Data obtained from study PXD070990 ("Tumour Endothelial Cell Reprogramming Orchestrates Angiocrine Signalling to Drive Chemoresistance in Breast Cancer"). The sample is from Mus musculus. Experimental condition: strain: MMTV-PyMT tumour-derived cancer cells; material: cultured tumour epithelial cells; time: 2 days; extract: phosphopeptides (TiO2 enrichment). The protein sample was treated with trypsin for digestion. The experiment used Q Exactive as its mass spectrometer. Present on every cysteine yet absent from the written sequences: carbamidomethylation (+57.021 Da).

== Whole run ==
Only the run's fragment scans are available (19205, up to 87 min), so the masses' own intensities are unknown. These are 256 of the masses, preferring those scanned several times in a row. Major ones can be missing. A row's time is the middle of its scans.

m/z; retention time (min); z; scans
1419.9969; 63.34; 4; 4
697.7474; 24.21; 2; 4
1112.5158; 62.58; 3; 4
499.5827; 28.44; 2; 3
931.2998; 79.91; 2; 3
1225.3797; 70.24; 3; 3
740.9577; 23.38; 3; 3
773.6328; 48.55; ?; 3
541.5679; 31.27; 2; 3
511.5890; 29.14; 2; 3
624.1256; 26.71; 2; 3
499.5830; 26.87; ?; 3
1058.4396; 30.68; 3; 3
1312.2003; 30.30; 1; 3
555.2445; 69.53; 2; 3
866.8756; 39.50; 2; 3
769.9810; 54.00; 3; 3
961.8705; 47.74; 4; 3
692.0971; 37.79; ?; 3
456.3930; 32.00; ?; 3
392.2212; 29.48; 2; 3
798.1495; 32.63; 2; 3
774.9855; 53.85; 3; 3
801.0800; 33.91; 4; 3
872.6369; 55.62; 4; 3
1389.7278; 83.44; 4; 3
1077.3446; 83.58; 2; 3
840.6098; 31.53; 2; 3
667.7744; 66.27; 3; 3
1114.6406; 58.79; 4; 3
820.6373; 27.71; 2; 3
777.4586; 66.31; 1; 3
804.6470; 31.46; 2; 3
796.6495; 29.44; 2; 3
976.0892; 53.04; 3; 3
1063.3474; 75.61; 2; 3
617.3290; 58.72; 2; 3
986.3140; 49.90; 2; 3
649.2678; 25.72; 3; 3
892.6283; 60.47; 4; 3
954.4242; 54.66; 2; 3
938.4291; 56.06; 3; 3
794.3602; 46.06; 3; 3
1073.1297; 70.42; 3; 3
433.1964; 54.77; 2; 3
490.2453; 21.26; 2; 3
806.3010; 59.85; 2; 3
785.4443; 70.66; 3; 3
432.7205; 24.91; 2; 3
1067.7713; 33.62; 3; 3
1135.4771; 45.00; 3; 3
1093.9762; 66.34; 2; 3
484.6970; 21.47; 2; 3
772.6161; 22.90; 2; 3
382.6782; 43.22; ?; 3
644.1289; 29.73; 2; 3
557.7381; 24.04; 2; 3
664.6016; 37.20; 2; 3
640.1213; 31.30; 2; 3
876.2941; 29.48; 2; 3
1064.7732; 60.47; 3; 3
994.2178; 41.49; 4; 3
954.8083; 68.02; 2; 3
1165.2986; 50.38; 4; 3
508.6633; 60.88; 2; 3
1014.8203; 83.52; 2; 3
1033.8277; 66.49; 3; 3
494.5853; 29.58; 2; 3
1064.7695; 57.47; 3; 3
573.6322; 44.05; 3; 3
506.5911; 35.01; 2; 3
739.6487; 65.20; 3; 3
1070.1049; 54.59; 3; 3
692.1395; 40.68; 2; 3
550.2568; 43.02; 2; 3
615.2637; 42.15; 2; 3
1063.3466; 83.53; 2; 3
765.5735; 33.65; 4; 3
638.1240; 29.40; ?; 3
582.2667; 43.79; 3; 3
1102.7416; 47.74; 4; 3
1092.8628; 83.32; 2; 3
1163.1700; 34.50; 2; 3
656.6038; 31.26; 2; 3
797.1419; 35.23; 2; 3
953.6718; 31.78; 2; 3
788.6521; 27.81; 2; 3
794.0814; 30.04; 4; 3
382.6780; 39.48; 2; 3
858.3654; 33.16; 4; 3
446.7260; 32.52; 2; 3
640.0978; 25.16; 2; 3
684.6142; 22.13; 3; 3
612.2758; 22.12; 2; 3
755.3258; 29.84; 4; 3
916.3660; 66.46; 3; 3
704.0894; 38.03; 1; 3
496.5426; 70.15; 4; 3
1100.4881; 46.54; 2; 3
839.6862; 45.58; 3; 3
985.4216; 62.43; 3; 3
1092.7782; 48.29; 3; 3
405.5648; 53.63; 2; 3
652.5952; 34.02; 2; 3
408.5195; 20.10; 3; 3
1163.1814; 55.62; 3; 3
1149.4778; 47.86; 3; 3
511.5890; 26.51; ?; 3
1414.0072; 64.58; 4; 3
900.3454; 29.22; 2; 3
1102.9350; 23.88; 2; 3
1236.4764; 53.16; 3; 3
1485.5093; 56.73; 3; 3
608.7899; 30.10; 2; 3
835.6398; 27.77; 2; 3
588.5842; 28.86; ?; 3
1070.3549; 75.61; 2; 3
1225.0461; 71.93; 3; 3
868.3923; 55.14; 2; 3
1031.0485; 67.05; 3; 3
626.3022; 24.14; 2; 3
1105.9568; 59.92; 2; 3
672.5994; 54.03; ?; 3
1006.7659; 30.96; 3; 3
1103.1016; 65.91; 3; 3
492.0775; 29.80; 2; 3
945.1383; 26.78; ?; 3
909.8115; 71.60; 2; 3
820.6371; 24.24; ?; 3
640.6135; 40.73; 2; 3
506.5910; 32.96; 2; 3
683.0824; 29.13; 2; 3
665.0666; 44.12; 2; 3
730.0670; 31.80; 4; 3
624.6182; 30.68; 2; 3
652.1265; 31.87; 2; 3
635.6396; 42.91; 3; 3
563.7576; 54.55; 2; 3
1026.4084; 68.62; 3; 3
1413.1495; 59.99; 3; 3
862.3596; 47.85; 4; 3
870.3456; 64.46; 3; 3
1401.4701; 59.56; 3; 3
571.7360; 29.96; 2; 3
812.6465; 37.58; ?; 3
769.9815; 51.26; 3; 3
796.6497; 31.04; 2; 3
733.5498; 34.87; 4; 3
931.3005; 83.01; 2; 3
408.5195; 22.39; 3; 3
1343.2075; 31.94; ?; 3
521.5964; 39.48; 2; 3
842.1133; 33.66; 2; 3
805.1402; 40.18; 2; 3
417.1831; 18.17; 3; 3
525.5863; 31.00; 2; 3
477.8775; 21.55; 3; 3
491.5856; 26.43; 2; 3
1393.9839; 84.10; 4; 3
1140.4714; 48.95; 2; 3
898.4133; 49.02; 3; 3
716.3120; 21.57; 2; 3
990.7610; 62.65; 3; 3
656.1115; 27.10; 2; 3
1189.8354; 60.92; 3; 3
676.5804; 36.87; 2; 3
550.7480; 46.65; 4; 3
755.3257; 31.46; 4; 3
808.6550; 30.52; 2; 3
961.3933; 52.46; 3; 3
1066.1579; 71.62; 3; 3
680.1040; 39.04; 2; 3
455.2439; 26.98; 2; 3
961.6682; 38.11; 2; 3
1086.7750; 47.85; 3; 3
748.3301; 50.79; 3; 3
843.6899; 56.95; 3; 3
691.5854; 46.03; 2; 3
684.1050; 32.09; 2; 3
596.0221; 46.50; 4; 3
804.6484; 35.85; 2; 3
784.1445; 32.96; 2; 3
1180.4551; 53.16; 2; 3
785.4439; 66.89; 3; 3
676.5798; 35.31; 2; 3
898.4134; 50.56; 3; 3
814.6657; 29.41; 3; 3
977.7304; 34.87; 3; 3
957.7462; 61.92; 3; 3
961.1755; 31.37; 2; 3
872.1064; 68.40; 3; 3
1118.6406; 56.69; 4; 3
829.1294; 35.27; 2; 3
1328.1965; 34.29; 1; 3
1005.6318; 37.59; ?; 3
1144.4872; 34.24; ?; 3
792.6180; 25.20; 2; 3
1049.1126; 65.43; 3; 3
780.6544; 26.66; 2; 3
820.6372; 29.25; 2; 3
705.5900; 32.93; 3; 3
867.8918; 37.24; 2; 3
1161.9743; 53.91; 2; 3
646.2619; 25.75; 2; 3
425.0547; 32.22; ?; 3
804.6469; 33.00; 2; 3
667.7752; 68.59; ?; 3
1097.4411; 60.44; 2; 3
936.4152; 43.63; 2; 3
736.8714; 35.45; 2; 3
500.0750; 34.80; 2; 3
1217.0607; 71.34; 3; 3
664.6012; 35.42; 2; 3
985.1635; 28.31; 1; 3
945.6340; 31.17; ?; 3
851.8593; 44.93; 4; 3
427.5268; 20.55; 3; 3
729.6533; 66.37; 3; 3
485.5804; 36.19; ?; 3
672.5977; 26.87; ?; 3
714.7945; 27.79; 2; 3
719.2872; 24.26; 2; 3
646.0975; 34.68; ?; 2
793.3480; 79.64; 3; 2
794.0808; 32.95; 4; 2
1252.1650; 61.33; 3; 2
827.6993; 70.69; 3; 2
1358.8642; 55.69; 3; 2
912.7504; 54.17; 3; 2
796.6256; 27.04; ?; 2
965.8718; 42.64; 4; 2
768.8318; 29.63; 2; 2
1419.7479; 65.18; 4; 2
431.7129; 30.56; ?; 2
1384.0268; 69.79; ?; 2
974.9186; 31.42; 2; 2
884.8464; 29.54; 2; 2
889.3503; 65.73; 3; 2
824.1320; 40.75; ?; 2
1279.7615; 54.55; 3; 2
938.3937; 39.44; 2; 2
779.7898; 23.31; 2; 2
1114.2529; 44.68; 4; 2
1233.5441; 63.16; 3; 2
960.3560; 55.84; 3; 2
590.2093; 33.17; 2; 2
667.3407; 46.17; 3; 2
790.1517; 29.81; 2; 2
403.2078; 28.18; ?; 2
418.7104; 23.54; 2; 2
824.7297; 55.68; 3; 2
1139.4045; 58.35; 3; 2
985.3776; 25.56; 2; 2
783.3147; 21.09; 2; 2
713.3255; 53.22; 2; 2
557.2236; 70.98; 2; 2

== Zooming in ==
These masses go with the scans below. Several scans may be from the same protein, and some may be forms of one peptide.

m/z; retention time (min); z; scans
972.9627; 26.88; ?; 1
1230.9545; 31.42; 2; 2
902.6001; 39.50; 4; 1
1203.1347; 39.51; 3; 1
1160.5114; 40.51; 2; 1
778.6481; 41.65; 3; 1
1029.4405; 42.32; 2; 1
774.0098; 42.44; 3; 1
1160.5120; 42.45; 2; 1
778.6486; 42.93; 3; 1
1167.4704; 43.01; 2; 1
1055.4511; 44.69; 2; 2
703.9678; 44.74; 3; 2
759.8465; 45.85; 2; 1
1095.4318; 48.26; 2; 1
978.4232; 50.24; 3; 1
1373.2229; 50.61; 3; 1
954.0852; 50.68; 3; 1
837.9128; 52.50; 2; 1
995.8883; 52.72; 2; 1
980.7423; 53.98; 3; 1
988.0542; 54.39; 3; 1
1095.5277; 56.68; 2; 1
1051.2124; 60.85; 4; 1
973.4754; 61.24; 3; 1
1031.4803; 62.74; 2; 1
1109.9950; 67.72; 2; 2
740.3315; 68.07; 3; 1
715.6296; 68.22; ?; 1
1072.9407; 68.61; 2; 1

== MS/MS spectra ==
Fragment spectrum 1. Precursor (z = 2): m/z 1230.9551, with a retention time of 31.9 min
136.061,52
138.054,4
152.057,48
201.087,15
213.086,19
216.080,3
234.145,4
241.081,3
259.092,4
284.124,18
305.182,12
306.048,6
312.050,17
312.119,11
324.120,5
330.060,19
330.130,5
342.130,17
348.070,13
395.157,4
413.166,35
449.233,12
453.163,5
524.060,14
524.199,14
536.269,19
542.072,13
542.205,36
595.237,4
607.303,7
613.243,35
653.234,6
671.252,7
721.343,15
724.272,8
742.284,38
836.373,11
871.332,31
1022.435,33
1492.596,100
Top hit: AET(ph)EEAEEPEEDGEDNASGSASK
P(correct): 0.99
Lower-ranked matches: n/a
Interpreted peaks:
| m/z | ion |
|---|---|
| 234.145 | y2 |
| 305.182 | y3 |
| 449.233 | y5 |
| 536.269 | y6 |
| 607.303 | y7 |
| 721.343 | y8 |
| 836.373 | y9 |
| 1022.435 | y11 |
| 1492.596 | y15 |
| 201.087 | b2 |
| 284.124 | b3-H3PO4 |
| 413.166 | b4-H3PO4 |
| 542.205 | b5-H3PO4 |
| 613.243 | b6-H3PO4 |
| 742.284 | b7-H3PO4 |
| 871.332 | b8-H3PO4 |
| 241.081 | internal EE-H2O |
| 259.092 | internal EE |
| 312.119 | internal EEA-H2O |
| 330.130 | internal EEA |

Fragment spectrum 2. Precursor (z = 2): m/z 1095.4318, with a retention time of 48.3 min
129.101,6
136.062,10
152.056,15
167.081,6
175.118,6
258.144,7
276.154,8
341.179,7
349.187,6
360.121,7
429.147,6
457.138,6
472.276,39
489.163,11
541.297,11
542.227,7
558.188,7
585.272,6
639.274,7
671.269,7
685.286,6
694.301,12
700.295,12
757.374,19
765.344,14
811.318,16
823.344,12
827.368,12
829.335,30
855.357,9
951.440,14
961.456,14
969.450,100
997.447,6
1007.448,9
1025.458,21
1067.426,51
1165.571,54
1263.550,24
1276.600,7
Top hit: ASLS(ph)PM(ox)DEPVPDSES(ph)PVEK
P(correct): 0.85
Lower-ranked matches: AS(ph)LSPM(ox)DEPVPDSES(ph)PVEK [0.15]
Interpreted peaks, taking the likeliest candidate:
| m/z | ion |
|---|---|
| 276.154 | y2 |
| 472.276 | y4 |
| 639.274 | y5 |
| 1067.426 | y9 |
| 1263.550 | y11 |
| 129.101 | y1-H2O |
| 258.144 | y2-H2O |
| 541.297 | y5-H3PO4 |
| 757.374 | y7-H3PO4 |
| 969.450 | y9-H3PO4 |
| 1165.571 | y11-H3PO4 |
| 827.368 | y15-H3PO4²⁺ |
| 341.179 | b4-H3PO4 |
| 585.272 | b6-H3PO4 |
| 700.295 | b7-H3PO4 |
| 829.335 | b8-H3PO4 |
| 1025.458 | b10-H3PO4 |
| 360.121 | internal PM(ox)D |
| 489.163 | internal PM(ox)DE |
| 685.286 | internal PM(ox)DEPV |

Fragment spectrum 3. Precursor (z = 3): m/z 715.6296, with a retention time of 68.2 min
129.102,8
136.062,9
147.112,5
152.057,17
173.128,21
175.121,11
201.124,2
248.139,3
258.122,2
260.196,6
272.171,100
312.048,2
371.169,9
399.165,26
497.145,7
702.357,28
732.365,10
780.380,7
Top hit: SLM(ox)S(ph)S(ph)PEDLTKDFEELK
P(correct): 0.40
Lower-ranked matches: S(ph)LM(ox)SS(ph)PEDLTKDFEELK [0.25]; S(ph)LM(ox)S(ph)SPEDLTKDFEELK [0.20]
Interpreted peaks, taking the likeliest candidate:
| m/z | ion |
|---|---|
| 147.112 | y1 |
| 260.196 | y2 |
| 780.380 | y6 |
| 732.365 | y12²⁺ |
| 201.124 | b2 |
| 129.102 | y1-H2O |
| 497.145 | b4-H2O |
| 173.128 | a2 |

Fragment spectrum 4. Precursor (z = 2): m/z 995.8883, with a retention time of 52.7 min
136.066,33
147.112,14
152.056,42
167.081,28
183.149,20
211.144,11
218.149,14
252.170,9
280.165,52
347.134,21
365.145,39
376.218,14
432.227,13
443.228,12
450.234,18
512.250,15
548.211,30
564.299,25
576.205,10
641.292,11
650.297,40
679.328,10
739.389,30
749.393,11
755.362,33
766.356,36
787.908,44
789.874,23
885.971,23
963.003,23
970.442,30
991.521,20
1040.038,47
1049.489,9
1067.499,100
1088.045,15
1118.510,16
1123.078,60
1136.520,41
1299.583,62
Top hit: ESS(ph)PLYS(ph)PGFSDSTSAAK
P(correct): 0.75
Lower-ranked matches: ES(ph)SPLYS(ph)PGFSDSTSAAK [0.20]
Interpreted peaks, taking the likeliest candidate:
| m/z | ion |
|---|---|
| 147.112 | y1 |
| 218.149 | y2 |
| 376.218 | y4 |
| 564.299 | y6 |
| 679.328 | y7 |
| 766.356 | y8 |
| 970.442 | y10 |
| 1067.499 | y11 |
| 1049.489 | y11-H2O |
| 1136.520 | y12-H3PO4 |
| 1299.583 | y13-H3PO4 |
| 650.297 | y13-H3PO4²⁺ |
| 755.362 | y15-H3PO4²⁺ |
| 576.205 | b5-H2O |

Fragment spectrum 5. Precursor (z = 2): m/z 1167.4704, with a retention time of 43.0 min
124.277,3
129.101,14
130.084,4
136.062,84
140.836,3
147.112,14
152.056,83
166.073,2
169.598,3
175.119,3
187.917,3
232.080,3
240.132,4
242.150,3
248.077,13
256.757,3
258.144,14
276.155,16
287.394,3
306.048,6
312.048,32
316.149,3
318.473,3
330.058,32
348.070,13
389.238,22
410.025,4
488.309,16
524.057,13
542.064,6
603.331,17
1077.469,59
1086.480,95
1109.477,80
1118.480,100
Top hit: ESVVS(ph)GDDRAEEDM(ox)DDVLEK
P(correct): 0.85
Lower-ranked matches: ES(ph)VVSGDDRAEEDM(ox)DDVLEK [0.05]
Interpreted peaks, taking the likeliest candidate:
| m/z | ion |
|---|---|
| 147.112 | y1 |
| 276.155 | y2 |
| 389.238 | y3 |
| 488.309 | y4 |
| 603.331 | y5 |
| 1109.477 | y9 |
| 316.149 | b3 |
| 129.101 | y1-H2O |
| 130.084 | y1-NH3 |
| 258.144 | y2-H2O |
| 1118.480 | parent-H3PO4²⁺ |

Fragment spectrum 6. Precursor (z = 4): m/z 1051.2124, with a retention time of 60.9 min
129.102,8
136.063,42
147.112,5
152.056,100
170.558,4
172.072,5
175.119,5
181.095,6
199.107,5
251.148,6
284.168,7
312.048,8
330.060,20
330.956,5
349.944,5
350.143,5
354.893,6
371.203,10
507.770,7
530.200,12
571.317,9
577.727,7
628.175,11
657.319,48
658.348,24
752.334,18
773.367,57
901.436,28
Top hit: (pyro)-QS(ph)PDHPTLGASVLHITENGPTEVDYS(ph)PSDIQDSSLSHK
P(correct): 0.55
Lower-ranked matches: (pyro)-QS(ph)PDHPTLGASVLHITENGPT(ph)EVDYSPSDIQDSSLSHK [0.10]; (pyro)-QS(ph)PDHPTLGASVLHIT(ph)ENGPTEVDYSPSDIQDSSLSHK [0.10]; (pyro)-QS(ph)PDHPTLGASVLHITENGPTEVDY(ph)SPSDIQDSSLSHK [0.05]
Interpreted peaks, taking the likeliest candidate:
| m/z | ion |
|---|---|
| 147.112 | y1 |
| 284.168 | y2 |
| 371.203 | y3 |
| 571.317 | y5 |
| 658.348 | y6 |
| 901.436 | y8 |
| 657.319 | y12²⁺ |
| 628.175 | b5 |
| 577.727 | b11²⁺ |
| 752.334 | b14²⁺ |
| 129.102 | y1-H2O |
| 530.200 | b5-H3PO4 |
| 172.072 | internal NG |
| 181.095 | internal PT-H2O |
| 199.107 | internal PT |
| 251.148 | internal LH |
| 350.143 | internal PDH |

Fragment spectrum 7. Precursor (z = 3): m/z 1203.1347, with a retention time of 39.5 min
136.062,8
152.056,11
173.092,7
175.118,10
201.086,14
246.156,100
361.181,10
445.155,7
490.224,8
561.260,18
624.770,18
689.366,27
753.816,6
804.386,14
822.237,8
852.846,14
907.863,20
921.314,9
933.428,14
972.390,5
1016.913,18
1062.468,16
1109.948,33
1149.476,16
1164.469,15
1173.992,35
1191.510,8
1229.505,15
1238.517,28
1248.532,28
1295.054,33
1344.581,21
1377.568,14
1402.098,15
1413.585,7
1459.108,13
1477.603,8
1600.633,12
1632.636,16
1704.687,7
Top hit: AEEDM(ox)DDVLEKGEAEQS(ph)EEEGEEEDKAEDAR
P(correct): 0.99
Lower-ranked matches: n/a
Interpreted peaks:
| m/z | ion |
|---|---|
| 175.118 | y1 |
| 246.156 | y2 |
| 361.181 | y3 |
| 490.224 | y4 |
| 561.260 | y5 |
| 689.366 | y6 |
| 804.386 | y7 |
| 933.428 | y8 |
| 1062.468 | y9 |
| 1191.510 | y10 |
| 1248.532 | y11 |
| 624.770 | y11²⁺ |
| 1377.568 | y12 |
| 753.816 | y13²⁺ |
| 201.086 | b2 |
| 445.155 | b4 |
| 822.237 | b7 |
| 921.314 | b8 |
| 1477.603 | b13 |
| 1704.687 | y15-H3PO4 |
| 852.846 | y15-H3PO4²⁺ |
| 1016.913 | y18-H3PO4²⁺ |
| 1109.948 | y20-H3PO4²⁺ |
| 1173.992 | y21-H3PO4²⁺ |
| 1238.517 | y22-H3PO4²⁺ |
| 1295.054 | y23-H3PO4²⁺ |
| 1344.581 | y24-H3PO4²⁺ |
| 1402.098 | y25-H3PO4²⁺ |
| 1632.636 | b29-H3PO4²⁺ |
| 173.092 | a2 |

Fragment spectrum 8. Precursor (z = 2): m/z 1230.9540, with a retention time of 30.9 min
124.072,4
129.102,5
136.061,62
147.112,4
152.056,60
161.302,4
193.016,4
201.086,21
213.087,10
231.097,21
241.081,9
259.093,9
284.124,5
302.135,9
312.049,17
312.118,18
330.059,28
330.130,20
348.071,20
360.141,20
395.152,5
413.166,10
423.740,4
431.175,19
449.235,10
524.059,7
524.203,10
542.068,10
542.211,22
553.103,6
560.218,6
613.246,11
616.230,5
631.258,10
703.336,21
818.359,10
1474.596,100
Top hit: AETEEAEEPEEDGEDNAS(ph)GSASK
P(correct): 0.80
Lower-ranked matches: AETEEAEEPEEDGEDNASGS(ph)ASK [0.10]; AETEEAEEPEEDGEDNASGSAS(ph)K [0.05]
Interpreted peaks, taking the likeliest candidate:
| m/z | ion |
|---|---|
| 147.112 | y1 |
| 449.235 | y5 |
| 616.230 | y6 |
| 201.086 | b2 |
| 302.135 | b3 |
| 431.175 | b4 |
| 560.218 | b5 |
| 631.258 | b6 |
| 129.102 | y1-H2O |
| 703.336 | y8-H3PO4 |
| 818.359 | y9-H3PO4 |
| 1474.596 | y15-H3PO4 |
| 284.124 | b3-H2O |
| 413.166 | b4-H2O |
| 542.211 | b5-H2O |
| 613.246 | b6-H2O |
| 213.087 | internal ET-H2O |
| 231.097 | internal ET |
| 241.081 | internal EE-H2O |
| 259.093 | internal EE |
| 312.118 | internal EEA-H2O |
| 330.130 | internal EEA |
| 360.141 | internal ETE |

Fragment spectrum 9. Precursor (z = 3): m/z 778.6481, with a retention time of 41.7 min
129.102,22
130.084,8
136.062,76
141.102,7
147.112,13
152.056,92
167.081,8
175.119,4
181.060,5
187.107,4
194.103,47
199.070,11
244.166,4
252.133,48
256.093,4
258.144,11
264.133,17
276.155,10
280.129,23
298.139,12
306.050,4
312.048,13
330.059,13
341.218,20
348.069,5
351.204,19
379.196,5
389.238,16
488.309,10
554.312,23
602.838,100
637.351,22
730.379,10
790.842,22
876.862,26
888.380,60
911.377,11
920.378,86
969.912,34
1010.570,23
The same neutral mass as scan 5, at another charge. A modification may sit on another residue here, which would move the fragments between the two sites. Shared peaks include that scan's y1, y2, y3 and y4.
Top hit: ES(ph)VVSGDDRAEEDM(ox)DDVLEK
P(correct): 0.90
Lower-ranked matches: n/a
Interpreted peaks:
| m/z | ion |
|---|---|
| 147.112 | y1 |
| 276.155 | y2 |
| 389.238 | y3 |
| 488.309 | y4 |
| 790.842 | y13²⁺ |
| 876.862 | y15²⁺ |
| 920.378 | y16²⁺ |
| 969.912 | y17²⁺ |
| 129.102 | y1-H2O |
| 130.084 | y1-NH3 |
| 258.144 | y2-H2O |
| 888.380 | y16-CH4SO²⁺ |
| 911.377 | y16-H2O²⁺ |
| 199.070 | b2-H3PO4 |
| 298.139 | b3-H3PO4 |

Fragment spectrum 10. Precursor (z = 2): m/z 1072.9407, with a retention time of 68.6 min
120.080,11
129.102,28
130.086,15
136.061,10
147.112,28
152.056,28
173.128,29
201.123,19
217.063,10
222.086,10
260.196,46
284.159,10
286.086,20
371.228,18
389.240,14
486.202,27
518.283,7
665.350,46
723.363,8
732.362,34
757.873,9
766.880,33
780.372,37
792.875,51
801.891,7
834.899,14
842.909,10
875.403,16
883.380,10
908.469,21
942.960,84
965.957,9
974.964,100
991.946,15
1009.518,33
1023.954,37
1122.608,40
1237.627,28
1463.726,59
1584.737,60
Top hit: SLM(ox)S(ph)S(ph)PEDLTKDFEELK
P(correct): 0.95
Lower-ranked matches: n/a
Interpreted peaks:
| m/z | ion |
|---|---|
| 147.112 | y1 |
| 260.196 | y2 |
| 389.240 | y3 |
| 518.283 | y4 |
| 665.350 | y5 |
| 780.372 | y6 |
| 908.469 | y7 |
| 1009.518 | y8 |
| 1122.608 | y9 |
| 1237.627 | y10 |
| 1463.726 | y12 |
| 732.362 | y12²⁺ |
| 201.123 | b2 |
| 129.102 | y1-H2O |
| 130.086 | y1-NH3 |
| 371.228 | y3-H2O |
| 723.363 | y12-H2O²⁺ |
| 766.880 | y13-H3PO4²⁺ |
| 284.159 | b3-CH4SO |
| 173.128 | a2 |
| 1023.954 | parent-H3PO4²⁺ |
| 120.080 | F immonium |

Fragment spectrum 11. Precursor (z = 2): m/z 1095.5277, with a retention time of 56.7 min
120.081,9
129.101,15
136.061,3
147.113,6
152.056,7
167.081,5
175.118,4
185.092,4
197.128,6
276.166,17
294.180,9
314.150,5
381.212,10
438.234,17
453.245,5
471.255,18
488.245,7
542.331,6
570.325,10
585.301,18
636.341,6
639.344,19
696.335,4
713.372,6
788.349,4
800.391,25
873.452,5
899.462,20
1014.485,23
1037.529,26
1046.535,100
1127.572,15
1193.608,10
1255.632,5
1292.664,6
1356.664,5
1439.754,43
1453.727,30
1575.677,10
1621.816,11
Top hit: KLGGDVS(ph)PTQIDVSQFGSFK
P(correct): 0.99
Lower-ranked matches: n/a
Interpreted peaks:
| m/z | ion |
|---|---|
| 147.113 | y1 |
| 294.180 | y2 |
| 381.212 | y3 |
| 438.234 | y4 |
| 585.301 | y5 |
| 800.391 | y7 |
| 899.462 | y8 |
| 1014.485 | y9 |
| 1127.572 | y10 |
| 1255.632 | y11 |
| 1356.664 | y12 |
| 1453.727 | y13 |
| 471.255 | b5 |
| 570.325 | b6 |
| 129.101 | y1-H2O |
| 696.335 | y6-NH3 |
| 1621.816 | y15-H3PO4 |
| 453.245 | b5-H2O |
| 639.344 | b7-H3PO4 |
| 1193.608 | b12-H3PO4 |
| 542.331 | a6 |
| 1046.535 | parent-H3PO4²⁺ |
| 120.081 | F immonium |

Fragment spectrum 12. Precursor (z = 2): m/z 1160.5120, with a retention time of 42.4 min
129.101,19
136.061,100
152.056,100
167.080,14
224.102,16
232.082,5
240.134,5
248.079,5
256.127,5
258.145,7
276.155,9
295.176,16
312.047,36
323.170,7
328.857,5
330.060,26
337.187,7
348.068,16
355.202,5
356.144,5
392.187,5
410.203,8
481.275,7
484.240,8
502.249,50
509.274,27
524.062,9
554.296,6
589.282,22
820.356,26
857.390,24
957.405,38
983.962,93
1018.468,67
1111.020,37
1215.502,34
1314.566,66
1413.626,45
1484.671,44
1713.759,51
Top hit: SVS(ph)PGVTQAVVEEHCASPEEK
P(correct): 0.98
Lower-ranked matches: n/a
Interpreted peaks:
| m/z | ion |
|---|---|
| 276.155 | y2 |
| 502.249 | y4 |
| 589.282 | y5 |
| 820.356 | y7 |
| 957.405 | y8 |
| 1215.502 | y10 |
| 1314.566 | y11 |
| 1413.626 | y12 |
| 1484.671 | y13 |
| 1713.759 | y15 |
| 857.390 | y15²⁺ |
| 983.962 | y18²⁺ |
| 129.101 | y1-H2O |
| 258.145 | y2-H2O |
| 484.240 | y4-H2O |
| 1018.468 | y19-H3PO4²⁺ |
| 256.127 | b3-H3PO4 |
| 410.203 | b5-H3PO4 |
| 509.274 | b6-H3PO4 |
| 356.144 | internal PEE |
| 554.296 | internal PGVTQA |

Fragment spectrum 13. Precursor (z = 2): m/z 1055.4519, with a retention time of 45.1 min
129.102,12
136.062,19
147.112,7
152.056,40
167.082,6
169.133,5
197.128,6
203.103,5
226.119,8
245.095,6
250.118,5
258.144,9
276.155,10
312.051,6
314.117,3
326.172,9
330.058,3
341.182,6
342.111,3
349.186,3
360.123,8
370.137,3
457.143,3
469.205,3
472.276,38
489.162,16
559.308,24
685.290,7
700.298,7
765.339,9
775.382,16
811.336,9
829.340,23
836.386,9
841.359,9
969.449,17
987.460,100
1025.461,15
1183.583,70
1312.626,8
Compared with scan 2, the neutral mass is about 79.96 Da lighter. Shared peaks include scan 2's y2 and y4. Moved by the same mass: that scan's y5 to 559.308, y9 to 987.460, y11 to 1183.583.
Top hit: ASLS(ph)PM(ox)DEPVPDSESPVEK
P(correct): 0.95
Lower-ranked matches: AS(ph)LSPM(ox)DEPVPDSESPVEK [0.05]
Interpreted peaks, taking the likeliest candidate:
| m/z | ion |
|---|---|
| 147.112 | y1 |
| 276.155 | y2 |
| 472.276 | y4 |
| 559.308 | y5 |
| 775.382 | y7 |
| 987.460 | y9 |
| 1183.583 | y11 |
| 1312.626 | y12 |
| 129.102 | y1-H2O |
| 258.144 | y2-H2O |
| 969.449 | y9-H2O |
| 341.182 | b4-H3PO4 |
| 700.298 | b7-H3PO4 |
| 829.340 | b8-H3PO4 |
| 1025.461 | b10-H3PO4 |
| 169.133 | internal PV-CO |
| 197.128 | internal PV |
| 245.095 | internal PM(ox) |
| 326.172 | internal EPV |
| 360.123 | internal PM(ox)D |
| 489.162 | internal PM(ox)DE |
| 685.290 | internal PM(ox)DEPV |

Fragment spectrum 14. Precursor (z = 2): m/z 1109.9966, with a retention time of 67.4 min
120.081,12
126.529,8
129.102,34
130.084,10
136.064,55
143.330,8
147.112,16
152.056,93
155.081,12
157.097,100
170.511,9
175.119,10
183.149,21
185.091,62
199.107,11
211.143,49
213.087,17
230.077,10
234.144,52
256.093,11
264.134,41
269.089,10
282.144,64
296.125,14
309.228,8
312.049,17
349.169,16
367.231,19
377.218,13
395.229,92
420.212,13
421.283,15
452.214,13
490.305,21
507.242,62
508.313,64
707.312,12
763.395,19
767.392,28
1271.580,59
Top hit: SPPLLGSES(ph)PYEDFLSADSK
P(correct): 0.70
Lower-ranked matches: SPPLLGS(ph)ESPYEDFLSADSK [0.30]
Interpreted peaks, taking the likeliest candidate:
| m/z | ion |
|---|---|
| 147.112 | y1 |
| 234.144 | y2 |
| 349.169 | y3 |
| 420.212 | y4 |
| 507.242 | y5 |
| 767.392 | y7 |
| 1271.580 | y11 |
| 185.091 | b2 |
| 282.144 | b3 |
| 395.229 | b4 |
| 508.313 | b5 |
| 129.102 | y1-H2O |
| 130.084 | y1-NH3 |
| 264.134 | b3-H2O |
| 377.218 | b4-H2O |
| 490.305 | b5-H2O |
| 763.395 | b8-H2O |
| 157.097 | a2 |
| 367.231 | a4 |
| 183.149 | internal PL-CO |
| 211.143 | internal PL |
| 421.283 | internal PPLL |
| 120.081 | F immonium |

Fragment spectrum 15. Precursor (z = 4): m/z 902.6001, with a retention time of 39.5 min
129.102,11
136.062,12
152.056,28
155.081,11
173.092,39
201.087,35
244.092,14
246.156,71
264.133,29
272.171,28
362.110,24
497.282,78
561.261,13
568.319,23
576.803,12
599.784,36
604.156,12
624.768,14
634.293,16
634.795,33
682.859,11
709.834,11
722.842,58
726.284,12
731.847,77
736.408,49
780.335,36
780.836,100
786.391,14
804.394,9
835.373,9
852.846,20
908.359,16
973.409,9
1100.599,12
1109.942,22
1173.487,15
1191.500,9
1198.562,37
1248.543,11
Same neutral mass as scan 7, at another charge and at about the same time. Shared peaks include that scan's b2, y2, y5, y10, y11 and y11²⁺.
Top hit: AEEDM(ox)DDVLEKGEAEQS(ph)EEEGEEEDKAEDAR
P(correct): 0.90
Lower-ranked matches: n/a
Interpreted peaks:
| m/z | ion |
|---|---|
| 246.156 | y2 |
| 561.261 | y5 |
| 1191.500 | y10 |
| 1248.543 | y11 |
| 624.768 | y11²⁺ |
| 201.087 | b2 |
| 852.846 | y15-H3PO4²⁺ |
| 1109.942 | y20-H3PO4²⁺ |
| 173.092 | a2 |

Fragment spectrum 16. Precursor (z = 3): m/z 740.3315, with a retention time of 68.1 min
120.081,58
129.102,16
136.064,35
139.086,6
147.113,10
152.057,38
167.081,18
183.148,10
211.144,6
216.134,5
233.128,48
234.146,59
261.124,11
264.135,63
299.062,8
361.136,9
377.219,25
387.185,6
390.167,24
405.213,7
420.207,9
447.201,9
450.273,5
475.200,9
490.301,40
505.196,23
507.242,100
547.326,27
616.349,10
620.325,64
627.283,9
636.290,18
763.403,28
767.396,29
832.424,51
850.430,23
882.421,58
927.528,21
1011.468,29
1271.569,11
Top hit: S(ph)PPLLGSESPYEDFLSADSK
P(correct): 0.99
Lower-ranked matches: n/a
Interpreted peaks:
| m/z | ion |
|---|---|
| 147.113 | y1 |
| 234.146 | y2 |
| 420.207 | y4 |
| 507.242 | y5 |
| 620.325 | y6 |
| 767.396 | y7 |
| 882.421 | y8 |
| 1011.468 | y9 |
| 1271.569 | y11 |
| 636.290 | y11²⁺ |
| 475.200 | b4 |
| 129.102 | y1-H2O |
| 216.134 | y2-H2O |
| 167.081 | b2-H3PO4 |
| 264.135 | b3-H3PO4 |
| 377.219 | b4-H3PO4 |
| 490.301 | b5-H3PO4 |
| 547.326 | b6-H3PO4 |
| 627.283 | b6-H2O |
| 763.403 | b8-H3PO4 |
| 850.430 | b9-H3PO4 |
| 447.201 | a4 |
| 183.148 | internal PL-CO |
| 211.144 | internal PL |
| 233.128 | internal PY-CO |
| 261.124 | internal PY |
| 361.136 | internal GSES |
| 390.167 | internal PYE |
| 505.196 | internal PYED |
| 120.081 | F immonium |

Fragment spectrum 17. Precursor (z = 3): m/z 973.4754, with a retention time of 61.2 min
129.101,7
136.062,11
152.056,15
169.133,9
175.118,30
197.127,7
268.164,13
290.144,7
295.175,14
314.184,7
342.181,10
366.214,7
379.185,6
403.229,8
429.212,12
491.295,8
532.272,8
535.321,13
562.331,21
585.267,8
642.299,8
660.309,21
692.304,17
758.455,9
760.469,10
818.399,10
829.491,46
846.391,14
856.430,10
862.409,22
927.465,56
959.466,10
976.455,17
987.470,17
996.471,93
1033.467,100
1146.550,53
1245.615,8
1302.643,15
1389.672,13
Top hit: S(ph)PKPVAPVAPPFSSSSGVLGNGLCELDR
P(correct): 0.99
Lower-ranked matches: n/a
Interpreted peaks:
| m/z | ion |
|---|---|
| 175.118 | y1 |
| 290.144 | y2 |
| 403.229 | y3 |
| 532.272 | y4 |
| 692.304 | y5 |
| 862.409 | y7 |
| 976.455 | y8 |
| 1033.467 | y9 |
| 1146.550 | y10 |
| 1245.615 | y11 |
| 1302.643 | y12 |
| 1389.672 | y13 |
| 996.471 | y19²⁺ |
| 660.309 | b6 |
| 379.185 | b7²⁺ |
| 856.430 | b8 |
| 927.465 | b9 |
| 987.470 | y19-H2O²⁺ |
| 295.175 | b3-H3PO4 |
| 491.295 | b5-H3PO4 |
| 562.331 | b6-H3PO4 |
| 642.299 | b6-H2O |
| 758.455 | b8-H3PO4 |
| 829.491 | b9-H3PO4 |
| 169.133 | internal PV-CO |
| 197.127 | internal PV |
| 268.164 | internal PVA |
| 342.181 | internal PPF |
| 429.212 | internal PPFS |
| 535.321 | internal PVAPVA |

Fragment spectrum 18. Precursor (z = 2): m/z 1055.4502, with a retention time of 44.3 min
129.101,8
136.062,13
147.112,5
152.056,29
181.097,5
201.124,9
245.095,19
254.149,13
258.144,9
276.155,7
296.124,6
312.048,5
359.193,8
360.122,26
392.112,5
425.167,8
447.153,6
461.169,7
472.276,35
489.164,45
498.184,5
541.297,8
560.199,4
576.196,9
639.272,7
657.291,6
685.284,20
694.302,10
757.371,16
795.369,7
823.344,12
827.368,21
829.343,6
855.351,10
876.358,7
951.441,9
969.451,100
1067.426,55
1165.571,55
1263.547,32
Same precursor as scan 13. A modification may sit on another residue here, which would move the fragments between the two sites. The peaks in common include that scan's y1, y2 and y4.
Top hit: ASLSPM(ox)DEPVPDSES(ph)PVEK
P(correct): 0.90
Lower-ranked matches: n/a
Interpreted peaks:
| m/z | ion |
|---|---|
| 147.112 | y1 |
| 276.155 | y2 |
| 472.276 | y4 |
| 639.272 | y5 |
| 855.351 | y7 |
| 1067.426 | y9 |
| 1263.547 | y11 |
| 876.358 | y15²⁺ |
| 359.193 | b4 |
| 129.101 | y1-H2O |
| 258.144 | y2-H2O |
| 541.297 | y5-H3PO4 |
| 757.371 | y7-H3PO4 |
| 969.451 | y9-H3PO4 |
| 1165.571 | y11-H3PO4 |
| 827.368 | y15-H3PO4²⁺ |
| 254.149 | b3-H2O |
| 829.343 | b8-H2O |
| 201.124 | internal SL |
| 245.095 | internal PM(ox) |
| 360.122 | internal PM(ox)D |
| 392.112 | internal M(ox)DE |
| 447.153 | internal SPM(ox)D |
| 489.164 | internal PM(ox)DE |
| 685.284 | internal PM(ox)DEPV |

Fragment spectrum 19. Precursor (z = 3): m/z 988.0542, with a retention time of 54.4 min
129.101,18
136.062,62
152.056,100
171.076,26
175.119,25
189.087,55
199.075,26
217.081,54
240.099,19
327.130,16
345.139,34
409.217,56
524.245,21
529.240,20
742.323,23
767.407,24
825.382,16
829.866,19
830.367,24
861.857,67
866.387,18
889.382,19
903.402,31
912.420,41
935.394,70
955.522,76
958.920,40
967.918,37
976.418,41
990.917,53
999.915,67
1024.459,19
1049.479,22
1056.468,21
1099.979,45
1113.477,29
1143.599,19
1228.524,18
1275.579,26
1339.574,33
Top hit: SEQSSM(ox)SIEFGQES(ph)PEHSFAM(ox)DFSR
P(correct): 0.99
Lower-ranked matches: n/a
Interpreted peaks:
| m/z | ion |
|---|---|
| 175.119 | y1 |
| 409.217 | y3 |
| 524.245 | y4 |
| 742.323 | y6 |
| 889.382 | y7 |
| 976.418 | y8 |
| 1113.477 | y9 |
| 1339.574 | y11 |
| 217.081 | b2 |
| 345.139 | b3 |
| 825.382 | y7-CH4SO |
| 912.420 | y8-CH4SO |
| 1049.479 | y9-CH4SO |
| 1275.579 | y11-CH4SO |
| 861.857 | y15-H3PO4²⁺ |
| 935.394 | y16-H3PO4²⁺ |
| 999.915 | y17-H3PO4²⁺ |
| 1056.468 | y18-H3PO4²⁺ |
| 1099.979 | y19-H3PO4²⁺ |
| 199.075 | b2-H2O |
| 327.130 | b3-H2O |
| 189.087 | a2 |

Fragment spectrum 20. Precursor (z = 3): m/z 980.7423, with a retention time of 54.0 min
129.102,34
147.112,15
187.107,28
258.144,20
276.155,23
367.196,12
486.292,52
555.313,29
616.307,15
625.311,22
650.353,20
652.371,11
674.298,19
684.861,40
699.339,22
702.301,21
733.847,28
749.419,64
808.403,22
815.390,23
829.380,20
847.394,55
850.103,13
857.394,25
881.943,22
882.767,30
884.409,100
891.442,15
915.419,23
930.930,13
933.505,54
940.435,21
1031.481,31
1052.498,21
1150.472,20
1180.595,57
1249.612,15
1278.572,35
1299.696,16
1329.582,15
Top hit: DVSDERLS(ph)PAKS(ph)PSLS(ph)PSPPS(ph)PIEK
P(correct): 0.85
Lower-ranked matches: DVSDERLS(ph)PAKS(ph)PS(ph)LSPSPPS(ph)PIEK [0.10]
Interpreted peaks, taking the likeliest candidate:
| m/z | ion |
|---|---|
| 147.112 | y1 |
| 276.155 | y2 |
| 486.292 | y4 |
| 847.394 | y7 |
| 1031.481 | y9 |
| 702.301 | b6 |
| 815.390 | b7 |
| 1150.472 | b10 |
| 1278.572 | b11 |
| 129.102 | y1-H2O |
| 258.144 | y2-H2O |
| 555.313 | y5-H3PO4 |
| 652.371 | y6-H3PO4 |
| 749.419 | y7-H3PO4 |
| 829.380 | y7-H2O |
| 933.505 | y9-H3PO4 |
| 699.339 | y13-H3PO4²⁺ |
| 930.930 | y17-H3PO4²⁺ |
| 884.409 | b8-H3PO4 |
| 1052.498 | b10-H3PO4 |
| 1180.595 | b11-H3PO4 |
| 674.298 | b12-H3PO4²⁺ |
| 187.107 | a2 |

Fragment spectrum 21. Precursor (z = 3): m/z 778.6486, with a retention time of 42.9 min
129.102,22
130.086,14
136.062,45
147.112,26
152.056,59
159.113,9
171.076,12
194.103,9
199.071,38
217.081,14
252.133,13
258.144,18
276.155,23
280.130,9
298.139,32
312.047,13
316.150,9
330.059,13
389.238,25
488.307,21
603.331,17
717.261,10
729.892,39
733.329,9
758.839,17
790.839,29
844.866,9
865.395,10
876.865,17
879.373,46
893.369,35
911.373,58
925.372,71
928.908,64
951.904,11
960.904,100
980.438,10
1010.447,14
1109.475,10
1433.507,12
The same precursor as scan 9. A modification may sit on another residue here, which would move the fragments between the two sites. Recurring here: scan 9's y1, y2, y3, y4, y13²⁺ and y15²⁺.
Top hit: ESVVS(ph)GDDRAEEDM(ox)DDVLEK
P(correct): 0.99
Lower-ranked matches: n/a
Interpreted peaks:
| m/z | ion |
|---|---|
| 147.112 | y1 |
| 276.155 | y2 |
| 389.238 | y3 |
| 488.307 | y4 |
| 603.331 | y5 |
| 865.395 | y7 |
| 1109.475 | y9 |
| 733.329 | y12²⁺ |
| 790.839 | y13²⁺ |
| 876.865 | y15²⁺ |
| 217.081 | b2 |
| 316.150 | b3 |
| 129.102 | y1-H2O |
| 130.086 | y1-NH3 |
| 258.144 | y2-H2O |
| 758.839 | y13-CH4SO²⁺ |
| 844.866 | y15-CH4SO²⁺ |
| 911.373 | y16-H3PO4²⁺ |
| 960.904 | y17-H3PO4²⁺ |
| 1010.447 | y18-H3PO4²⁺ |
| 199.071 | b2-H2O |
| 298.139 | b3-H2O |

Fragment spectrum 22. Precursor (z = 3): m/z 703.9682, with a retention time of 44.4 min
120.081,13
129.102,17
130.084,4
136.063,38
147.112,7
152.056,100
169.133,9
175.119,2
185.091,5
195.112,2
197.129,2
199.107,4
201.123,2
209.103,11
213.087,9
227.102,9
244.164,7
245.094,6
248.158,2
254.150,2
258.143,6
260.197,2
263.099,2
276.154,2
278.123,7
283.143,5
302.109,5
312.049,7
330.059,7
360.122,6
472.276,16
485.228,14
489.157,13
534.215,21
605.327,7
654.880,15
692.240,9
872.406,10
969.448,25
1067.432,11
The same neutral mass as scan 18, at another charge and at about the same time. The peaks in common include scan 18's y1, y2, y4 and y9.
Top hit: ASLSPM(ox)DEPVPDSES(ph)PVEK
P(correct): 0.70
Lower-ranked matches: ASLSPM(ox)DEPVPDS(ph)ESPVEK [0.20]
Interpreted peaks, taking the likeliest candidate:
| m/z | ion |
|---|---|
| 147.112 | y1 |
| 276.154 | y2 |
| 472.276 | y4 |
| 1067.432 | y9 |
| 534.215 | y9²⁺ |
| 129.102 | y1-H2O |
| 130.084 | y1-NH3 |
| 258.143 | y2-H2O |
| 969.448 | y9-H3PO4 |
| 485.228 | y9-H3PO4²⁺ |
| 254.150 | b3-H2O |
| 244.164 | a3 |
| 360.122 | internal PM(ox)D |

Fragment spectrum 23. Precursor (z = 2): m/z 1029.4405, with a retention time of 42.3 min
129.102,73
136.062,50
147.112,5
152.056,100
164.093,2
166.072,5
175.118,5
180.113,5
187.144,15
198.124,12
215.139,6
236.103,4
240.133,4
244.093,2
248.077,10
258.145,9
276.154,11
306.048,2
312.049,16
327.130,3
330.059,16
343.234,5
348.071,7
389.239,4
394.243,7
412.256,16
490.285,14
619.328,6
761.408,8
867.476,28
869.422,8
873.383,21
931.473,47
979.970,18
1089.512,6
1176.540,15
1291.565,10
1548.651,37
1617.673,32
Top hit: TIKS(ph)PCDSGYSYETIEK
P(correct): 0.99
Lower-ranked matches: n/a
Interpreted peaks:
| m/z | ion |
|---|---|
| 147.112 | y1 |
| 276.154 | y2 |
| 389.239 | y3 |
| 490.285 | y4 |
| 619.328 | y5 |
| 869.422 | y7 |
| 1089.512 | y9 |
| 1176.540 | y10 |
| 1291.565 | y11 |
| 1548.651 | y13 |
| 215.139 | b2 |
| 343.234 | b3 |
| 129.102 | y1-H2O |
| 258.145 | y2-H2O |
| 1617.673 | y14-H3PO4 |
| 873.383 | y15-H3PO4²⁺ |
| 412.256 | b4-H3PO4 |
| 187.144 | a2 |

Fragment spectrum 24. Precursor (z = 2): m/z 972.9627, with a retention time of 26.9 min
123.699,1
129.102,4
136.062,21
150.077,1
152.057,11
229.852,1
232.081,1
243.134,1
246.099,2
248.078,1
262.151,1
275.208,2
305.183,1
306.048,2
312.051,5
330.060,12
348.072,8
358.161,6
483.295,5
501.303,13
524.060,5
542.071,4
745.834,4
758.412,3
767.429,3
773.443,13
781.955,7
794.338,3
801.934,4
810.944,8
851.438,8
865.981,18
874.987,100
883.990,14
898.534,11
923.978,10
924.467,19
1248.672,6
Top hit: ADS(ph)RES(ph)LKPATKPVASK
P(correct): 0.55
Lower-ranked matches: n/a
Interpreted peaks:
| m/z | ion |
|---|---|
| 305.183 | y3 |
| 501.303 | y5 |
| 898.534 | y9 |
| 129.102 | y1-H2O |
| 483.295 | y5-H2O |
| 923.978 | parent-H3PO4²⁺ |

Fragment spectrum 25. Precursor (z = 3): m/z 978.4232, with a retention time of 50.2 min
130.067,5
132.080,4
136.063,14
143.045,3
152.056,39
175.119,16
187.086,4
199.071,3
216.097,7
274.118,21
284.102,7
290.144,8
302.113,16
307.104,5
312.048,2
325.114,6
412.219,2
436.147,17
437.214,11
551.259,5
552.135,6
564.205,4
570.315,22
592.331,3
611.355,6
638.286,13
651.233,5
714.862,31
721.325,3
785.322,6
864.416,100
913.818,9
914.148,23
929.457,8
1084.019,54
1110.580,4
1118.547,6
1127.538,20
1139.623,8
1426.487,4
Top hit: (pyro)-QSS(ph)GEQSPDGGLPSDSSDGQGERPLNLR
P(correct): 0.80
Lower-ranked matches: (pyro)-QS(ph)SGEQSPDGGLPSDSSDGQGERPLNLR [0.05]
Interpreted peaks, taking the likeliest candidate:
| m/z | ion |
|---|---|
| 175.119 | y1 |
| 1139.623 | y10 |
| 570.315 | y10²⁺ |
| 714.862 | y13²⁺ |
| 864.416 | y16²⁺ |
| 1084.019 | y21²⁺ |
| 1127.538 | y22²⁺ |
| 199.071 | b2 |
| 552.135 | b5 |
| 325.114 | b4-H3PO4 |
| 216.097 | internal QS |

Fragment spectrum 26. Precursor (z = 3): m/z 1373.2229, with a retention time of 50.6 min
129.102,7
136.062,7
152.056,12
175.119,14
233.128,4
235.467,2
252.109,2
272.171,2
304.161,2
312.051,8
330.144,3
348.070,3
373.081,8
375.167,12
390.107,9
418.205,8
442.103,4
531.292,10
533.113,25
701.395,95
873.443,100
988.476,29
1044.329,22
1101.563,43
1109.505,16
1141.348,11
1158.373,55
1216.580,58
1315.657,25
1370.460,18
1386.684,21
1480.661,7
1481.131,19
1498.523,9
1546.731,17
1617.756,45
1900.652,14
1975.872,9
Top hit: CDN(-nh3)CPYNHNPDQADTDKNGEGDACAVDIDGDGILNER
P(correct): 0.40
Lower-ranked matches: CDNCPYN(-nh3)HNPDQADTDKNGEGDACAVDIDGDGILNER [0.25]
Interpreted peaks, taking the likeliest candidate:
| m/z | ion |
|---|---|
| 175.119 | y1 |
| 304.161 | y2 |
| 418.205 | y3 |
| 531.292 | y4 |
| 701.395 | y6 |
| 873.443 | y8 |
| 988.476 | y9 |
| 1101.563 | y10 |
| 1216.580 | y11 |
| 1315.657 | y12 |
| 1386.684 | y13 |
| 1546.731 | y14 |
| 1617.756 | y15 |
| 1975.872 | y19 |
| 1109.505 | y21²⁺ |
| 1480.661 | y28²⁺ |
| 373.081 | b3 |
| 533.113 | b4 |
| 1044.329 | b8 |
| 1158.373 | b9 |
| 1370.460 | b11 |
| 1498.523 | b12 |
| 1900.652 | b16 |
| 1141.348 | b9-NH3 |
| 252.109 | internal NH |
| 375.167 | internal PYN |

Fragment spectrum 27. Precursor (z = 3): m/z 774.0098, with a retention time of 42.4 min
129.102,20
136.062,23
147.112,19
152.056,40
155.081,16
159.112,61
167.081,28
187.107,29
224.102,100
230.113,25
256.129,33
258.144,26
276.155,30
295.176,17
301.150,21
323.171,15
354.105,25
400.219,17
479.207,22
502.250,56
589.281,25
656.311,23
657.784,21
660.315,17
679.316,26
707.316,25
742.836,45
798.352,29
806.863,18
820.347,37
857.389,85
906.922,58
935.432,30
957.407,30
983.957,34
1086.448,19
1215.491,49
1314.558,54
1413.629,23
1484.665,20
The same neutral mass as scan 12, at another charge and at about the same time. Recurring here: scan 12's y7, y8, y10, y11, y12, y13, y15²⁺ and y18²⁺.
Top hit: SVS(ph)PGVTQAVVEEHCASPEEK
P(correct): 0.98
Lower-ranked matches: n/a
Interpreted peaks:
| m/z | ion |
|---|---|
| 147.112 | y1 |
| 276.155 | y2 |
| 502.250 | y4 |
| 589.281 | y5 |
| 660.315 | y6 |
| 820.347 | y7 |
| 957.407 | y8 |
| 479.207 | y8²⁺ |
| 1086.448 | y9 |
| 1215.491 | y10 |
| 1314.558 | y11 |
| 657.784 | y11²⁺ |
| 1413.629 | y12 |
| 707.316 | y12²⁺ |
| 1484.665 | y13 |
| 742.836 | y13²⁺ |
| 806.863 | y14²⁺ |
| 857.389 | y15²⁺ |
| 906.922 | y16²⁺ |
| 935.432 | y17²⁺ |
| 983.957 | y18²⁺ |
| 656.311 | y18³⁺ |
| 187.107 | b2 |
| 354.105 | b3 |
| 129.102 | y1-H2O |
| 258.144 | y2-H2O |
| 798.352 | y14-NH3²⁺ |
| 256.129 | b3-H3PO4 |
| 159.112 | a2 |
| 155.081 | internal PG |
| 230.113 | internal TQ |
| 301.150 | internal TQA |
| 400.219 | internal VTQA |

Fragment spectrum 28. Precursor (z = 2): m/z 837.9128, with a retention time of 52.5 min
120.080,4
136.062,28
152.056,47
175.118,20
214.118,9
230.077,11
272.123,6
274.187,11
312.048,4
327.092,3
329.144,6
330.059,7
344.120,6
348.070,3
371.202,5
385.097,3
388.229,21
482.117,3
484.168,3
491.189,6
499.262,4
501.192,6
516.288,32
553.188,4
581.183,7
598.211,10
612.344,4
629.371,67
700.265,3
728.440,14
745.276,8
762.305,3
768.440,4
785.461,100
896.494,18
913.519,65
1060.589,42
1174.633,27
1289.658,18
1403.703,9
Top hit: GDVNDNFQGVLQNVR
P(correct): 0.99
Lower-ranked matches: n/a
Interpreted peaks:
| m/z | ion |
|---|---|
| 175.118 | y1 |
| 274.187 | y2 |
| 388.229 | y3 |
| 516.288 | y4 |
| 629.371 | y5 |
| 728.440 | y6 |
| 785.461 | y7 |
| 913.519 | y8 |
| 1060.589 | y9 |
| 1174.633 | y10 |
| 1289.658 | y11 |
| 1403.703 | y12 |
| 272.123 | b3 |
| 501.192 | b5 |
| 762.305 | b7 |
| 371.202 | y3-NH3 |
| 499.262 | y4-NH3 |
| 612.344 | y5-NH3 |
| 768.440 | y7-NH3 |
| 896.494 | y8-NH3 |
| 484.168 | b5-NH3 |
| 598.211 | b6-NH3 |
| 745.276 | b7-NH3 |
| 214.118 | internal VN |
| 230.077 | internal ND |
| 329.144 | internal DVN |
| 344.120 | internal NDN |
| 491.189 | internal NDNF |
| 120.080 | F immonium |

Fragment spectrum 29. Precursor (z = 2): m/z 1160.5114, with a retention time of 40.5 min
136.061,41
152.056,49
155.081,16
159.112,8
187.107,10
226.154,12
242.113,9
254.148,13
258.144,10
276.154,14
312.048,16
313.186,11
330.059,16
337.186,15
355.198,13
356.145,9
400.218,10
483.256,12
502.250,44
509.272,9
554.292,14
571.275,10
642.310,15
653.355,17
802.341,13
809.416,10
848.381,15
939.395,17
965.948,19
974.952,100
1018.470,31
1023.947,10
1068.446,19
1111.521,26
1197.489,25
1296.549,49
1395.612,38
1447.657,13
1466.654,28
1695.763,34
The same neutral mass as scan 27, in a different charge state, but 2 min earlier. A modification may sit on another residue here, which would move the fragments between the two sites. Shared peaks include that scan's b2, y2 and y4.
Top hit: SVSPGVTQAVVEEHCAS(ph)PEEK
P(correct): 0.99
Lower-ranked matches: n/a
Interpreted peaks:
| m/z | ion |
|---|---|
| 276.154 | y2 |
| 502.250 | y4 |
| 1023.947 | y18²⁺ |
| 187.107 | b2 |
| 258.144 | y2-H2O |
| 571.275 | y5-H3PO4 |
| 642.310 | y6-H3PO4 |
| 802.341 | y7-H3PO4 |
| 939.395 | y8-H3PO4 |
| 1068.446 | y9-H3PO4 |
| 1197.489 | y10-H3PO4 |
| 1296.549 | y11-H3PO4 |
| 1395.612 | y12-H3PO4 |
| 1466.654 | y13-H3PO4 |
| 1695.763 | y15-H3PO4 |
| 848.381 | y15-H3PO4²⁺ |
| 974.952 | y18-H3PO4²⁺ |
| 1018.470 | y19-H3PO4²⁺ |
| 509.272 | b6-H2O |
| 809.416 | b9-H2O |
| 159.112 | a2 |
| 1111.521 | parent-H3PO4²⁺ |
| 155.081 | internal PG |
| 242.113 | internal SPG |
| 254.148 | internal PGV |
| 355.198 | internal PGVT |
| 356.145 | internal PEE |
| 400.218 | internal VTQA |
| 483.256 | internal PGVTQ |
| 554.292 | internal PGVTQA |

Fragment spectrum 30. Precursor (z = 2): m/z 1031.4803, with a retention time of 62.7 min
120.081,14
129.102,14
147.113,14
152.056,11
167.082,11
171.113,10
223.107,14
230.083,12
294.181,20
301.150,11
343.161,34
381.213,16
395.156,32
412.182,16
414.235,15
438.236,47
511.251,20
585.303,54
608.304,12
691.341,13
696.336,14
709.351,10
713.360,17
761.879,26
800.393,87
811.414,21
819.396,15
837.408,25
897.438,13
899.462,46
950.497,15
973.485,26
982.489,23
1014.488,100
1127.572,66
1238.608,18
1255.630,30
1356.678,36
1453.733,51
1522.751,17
Compared with scan 11, the neutral mass is about 128.09 Da lighter. The peaks in common include that scan's y5, y7, y8, y9, y10, y11, y12 and y13. Shifted by that mass: that scan's b5 to 343.161 (b4 here).
Top hit: LGGDVS(ph)PTQIDVSQFGSFK
P(correct): 0.99
Lower-ranked matches: n/a
Interpreted peaks:
| m/z | ion |
|---|---|
| 147.113 | y1 |
| 294.181 | y2 |
| 381.213 | y3 |
| 438.236 | y4 |
| 585.303 | y5 |
| 713.360 | y6 |
| 800.393 | y7 |
| 899.462 | y8 |
| 1014.488 | y9 |
| 1127.572 | y10 |
| 1255.630 | y11 |
| 1356.678 | y12 |
| 1453.733 | y13 |
| 171.113 | b2 |
| 343.161 | b4 |
| 129.102 | y1-H2O |
| 696.336 | y6-NH3 |
| 1238.608 | y11-NH3 |
| 1522.751 | y14-H3PO4 |
| 761.879 | y14-H3PO4²⁺ |
| 811.414 | y15-H3PO4²⁺ |
| 897.438 | y17-H3PO4²⁺ |
| 511.251 | b6-H3PO4 |
| 608.304 | b7-H3PO4 |
| 709.351 | b8-H3PO4 |
| 837.408 | b9-H3PO4 |
| 950.497 | b10-H3PO4 |
| 982.489 | parent-H3PO4²⁺ |
| 120.081 | F immonium |

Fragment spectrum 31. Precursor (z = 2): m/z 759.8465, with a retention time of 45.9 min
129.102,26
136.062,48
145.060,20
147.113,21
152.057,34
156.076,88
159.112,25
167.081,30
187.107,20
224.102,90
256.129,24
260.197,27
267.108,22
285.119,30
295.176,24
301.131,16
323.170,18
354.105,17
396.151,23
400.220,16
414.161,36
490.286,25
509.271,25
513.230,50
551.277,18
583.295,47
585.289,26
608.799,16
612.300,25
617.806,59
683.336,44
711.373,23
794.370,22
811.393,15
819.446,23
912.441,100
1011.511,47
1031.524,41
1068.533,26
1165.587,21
Against scan 27, this peptide measures about 801.33 Da lighter. Recurring here: scan 27's b2 and b3. Moved by the same mass: scan 27's y8 to 156.076 (y1 here), y9 to 285.119 (y2 here), y10 to 414.161 (y3 here), y11 to 513.230 (y4 here), y12 to 612.300 (y5 here).
Top hit: SVS(ph)PGVTQAVVEEH
P(correct): 0.99
Lower-ranked matches: n/a
Interpreted peaks:
| m/z | ion |
|---|---|
| 156.076 | y1 |
| 285.119 | y2 |
| 414.161 | y3 |
| 513.230 | y4 |
| 612.300 | y5 |
| 683.336 | y6 |
| 811.393 | y7 |
| 912.441 | y8 |
| 1011.511 | y9 |
| 1068.533 | y10 |
| 1165.587 | y11 |
| 583.295 | y11²⁺ |
| 187.107 | b2 |
| 354.105 | b3 |
| 267.108 | y2-H2O |
| 396.151 | y3-H2O |
| 794.370 | y7-NH3 |
| 617.806 | y12-H3PO4²⁺ |
| 256.129 | b3-H3PO4 |
| 509.271 | b6-H3PO4 |
| 159.112 | a2 |
| 400.220 | internal VTQA |

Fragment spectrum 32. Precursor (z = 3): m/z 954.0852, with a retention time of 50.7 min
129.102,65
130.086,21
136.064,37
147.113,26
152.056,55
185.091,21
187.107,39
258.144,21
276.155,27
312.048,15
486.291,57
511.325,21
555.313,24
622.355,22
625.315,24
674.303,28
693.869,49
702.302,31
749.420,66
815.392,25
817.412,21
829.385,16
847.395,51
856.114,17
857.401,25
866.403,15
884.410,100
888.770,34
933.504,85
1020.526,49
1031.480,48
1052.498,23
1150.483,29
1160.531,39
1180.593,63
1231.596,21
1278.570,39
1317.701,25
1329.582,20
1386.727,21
Relative to scan 20, this peptide measures about 79.97 Da lighter. The peaks in common include scan 20's b7, b10, b11, y1, y2, y4, y7 and y9.
Top hit: DVSDERLS(ph)PAKS(ph)PSLSPSPPS(ph)PIEK
P(correct): 0.95
Lower-ranked matches: n/a
Interpreted peaks:
| m/z | ion |
|---|---|
| 147.113 | y1 |
| 276.155 | y2 |
| 486.291 | y4 |
| 847.395 | y7 |
| 1031.480 | y9 |
| 1231.596 | y11 |
| 702.302 | b6 |
| 815.392 | b7 |
| 1150.483 | b10 |
| 1278.570 | b11 |
| 129.102 | y1-H2O |
| 130.086 | y1-NH3 |
| 258.144 | y2-H2O |
| 555.313 | y5-H3PO4 |
| 749.420 | y7-H3PO4 |
| 829.385 | y7-H2O |
| 933.504 | y9-H3PO4 |
| 1020.526 | y10-H3PO4 |
| 1317.701 | y13-H3PO4 |
| 884.410 | b8-H3PO4 |
| 1052.498 | b10-H3PO4 |
| 1180.593 | b11-H3PO4 |
| 674.303 | b12-H3PO4²⁺ |
| 866.403 | b16-H3PO4²⁺ |
| 187.107 | a2 |
| 185.091 | internal PS |

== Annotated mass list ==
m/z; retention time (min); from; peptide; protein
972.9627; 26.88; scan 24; ADS(ph)RES(ph)LKPATKPVASK (uncertain); Map1b, if the peptide is right
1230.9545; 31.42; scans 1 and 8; AET(ph)EEAEEPEEDGEDNASGSASK; Map1b
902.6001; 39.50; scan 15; AEEDM(ox)DDVLEKGEAEQS(ph)EEEGEEEDKAEDAR; Map1b
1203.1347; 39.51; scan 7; AEEDM(ox)DDVLEKGEAEQS(ph)EEEGEEEDKAEDAR; Map1b
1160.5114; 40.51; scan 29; SVSPGVTQAVVEEHCAS(ph)PEEK; Map1b
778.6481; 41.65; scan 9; ES(ph)VVSGDDRAEEDM(ox)DDVLEK; Map1b
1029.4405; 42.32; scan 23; TIKS(ph)PCDSGYSYETIEK; Map1b
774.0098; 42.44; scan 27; SVS(ph)PGVTQAVVEEHCASPEEK; Map1b
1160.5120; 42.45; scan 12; SVS(ph)PGVTQAVVEEHCASPEEK; Map1b
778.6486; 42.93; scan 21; ESVVS(ph)GDDRAEEDM(ox)DDVLEK; Map1b
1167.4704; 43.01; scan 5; ESVVS(ph)GDDRAEEDM(ox)DDVLEK (site uncertain); Map1b
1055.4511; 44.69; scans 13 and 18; ASLS(ph)PM(ox)DEPVPDSESPVEK (site uncertain); Map1b
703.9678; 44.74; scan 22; ASLSPM(ox)DEPVPDSES(ph)PVEK (site uncertain); Map1b
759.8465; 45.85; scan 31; SVS(ph)PGVTQAVVEEH; Map1b
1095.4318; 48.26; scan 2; ASLS(ph)PM(ox)DEPVPDSES(ph)PVEK (site uncertain); Map1b
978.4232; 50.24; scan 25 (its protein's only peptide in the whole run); (pyro)-QSS(ph)GEQSPDGGLPSDSSDGQGERPLNLR (site uncertain); Nab1 (rests on one peptide)
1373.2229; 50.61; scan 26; CDN(-nh3)CPYNHNPDQADTDKNGEGDACAVDIDGDGILNER (only a guess); Thbs1, if the peptide is right
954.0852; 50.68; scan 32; DVSDERLS(ph)PAKS(ph)PSLSPSPPS(ph)PIEK; Map1b
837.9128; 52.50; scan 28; GDVNDNFQGVLQNVR; Thbs1
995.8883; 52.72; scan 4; ESS(ph)PLYS(ph)PGFSDSTSAAK (site uncertain); Map1b
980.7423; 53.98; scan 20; DVSDERLS(ph)PAKS(ph)PSLS(ph)PSPPS(ph)PIEK (site uncertain); Map1b
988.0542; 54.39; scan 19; SEQSSM(ox)SIEFGQES(ph)PEHSFAM(ox)DFSR; a variant or close relative of Map1b
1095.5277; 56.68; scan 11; KLGGDVS(ph)PTQIDVSQFGSFK; Map1b
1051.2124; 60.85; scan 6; (pyro)-QS(ph)PDHPTLGASVLHITENGPTEVDYS(ph)PSDIQDSSLSHK (uncertain); Map1b, if the peptide is right
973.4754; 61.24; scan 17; S(ph)PKPVAPVAPPFSSSSGVLGNGLCELDR; Tgfb1i1
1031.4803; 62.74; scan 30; LGGDVS(ph)PTQIDVSQFGSFK; Map1b
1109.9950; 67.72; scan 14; SPPLLGSES(ph)PYEDFLSADSK (site uncertain); Map1b
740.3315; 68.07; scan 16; S(ph)PPLLGSESPYEDFLSADSK; Map1b
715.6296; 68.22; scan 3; SLM(ox)S(ph)S(ph)PEDLTKDFEELK (site uncertain); Map1b
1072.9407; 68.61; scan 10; SLM(ox)S(ph)S(ph)PEDLTKDFEELK; Map1b

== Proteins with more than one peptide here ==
- Scans 1, 2, 3, 4, 5, 7, 8, 9, 10, 11, 12, 13, 14, 15, 16, 18, 19, 20, 21, 22, 23, 27, 29, 30, 31 and 32: 14 peptides of Microtubule-associated protein 1B (Map1b, P14873) or of its close relatives. Scans 6 and 24 may belong here too.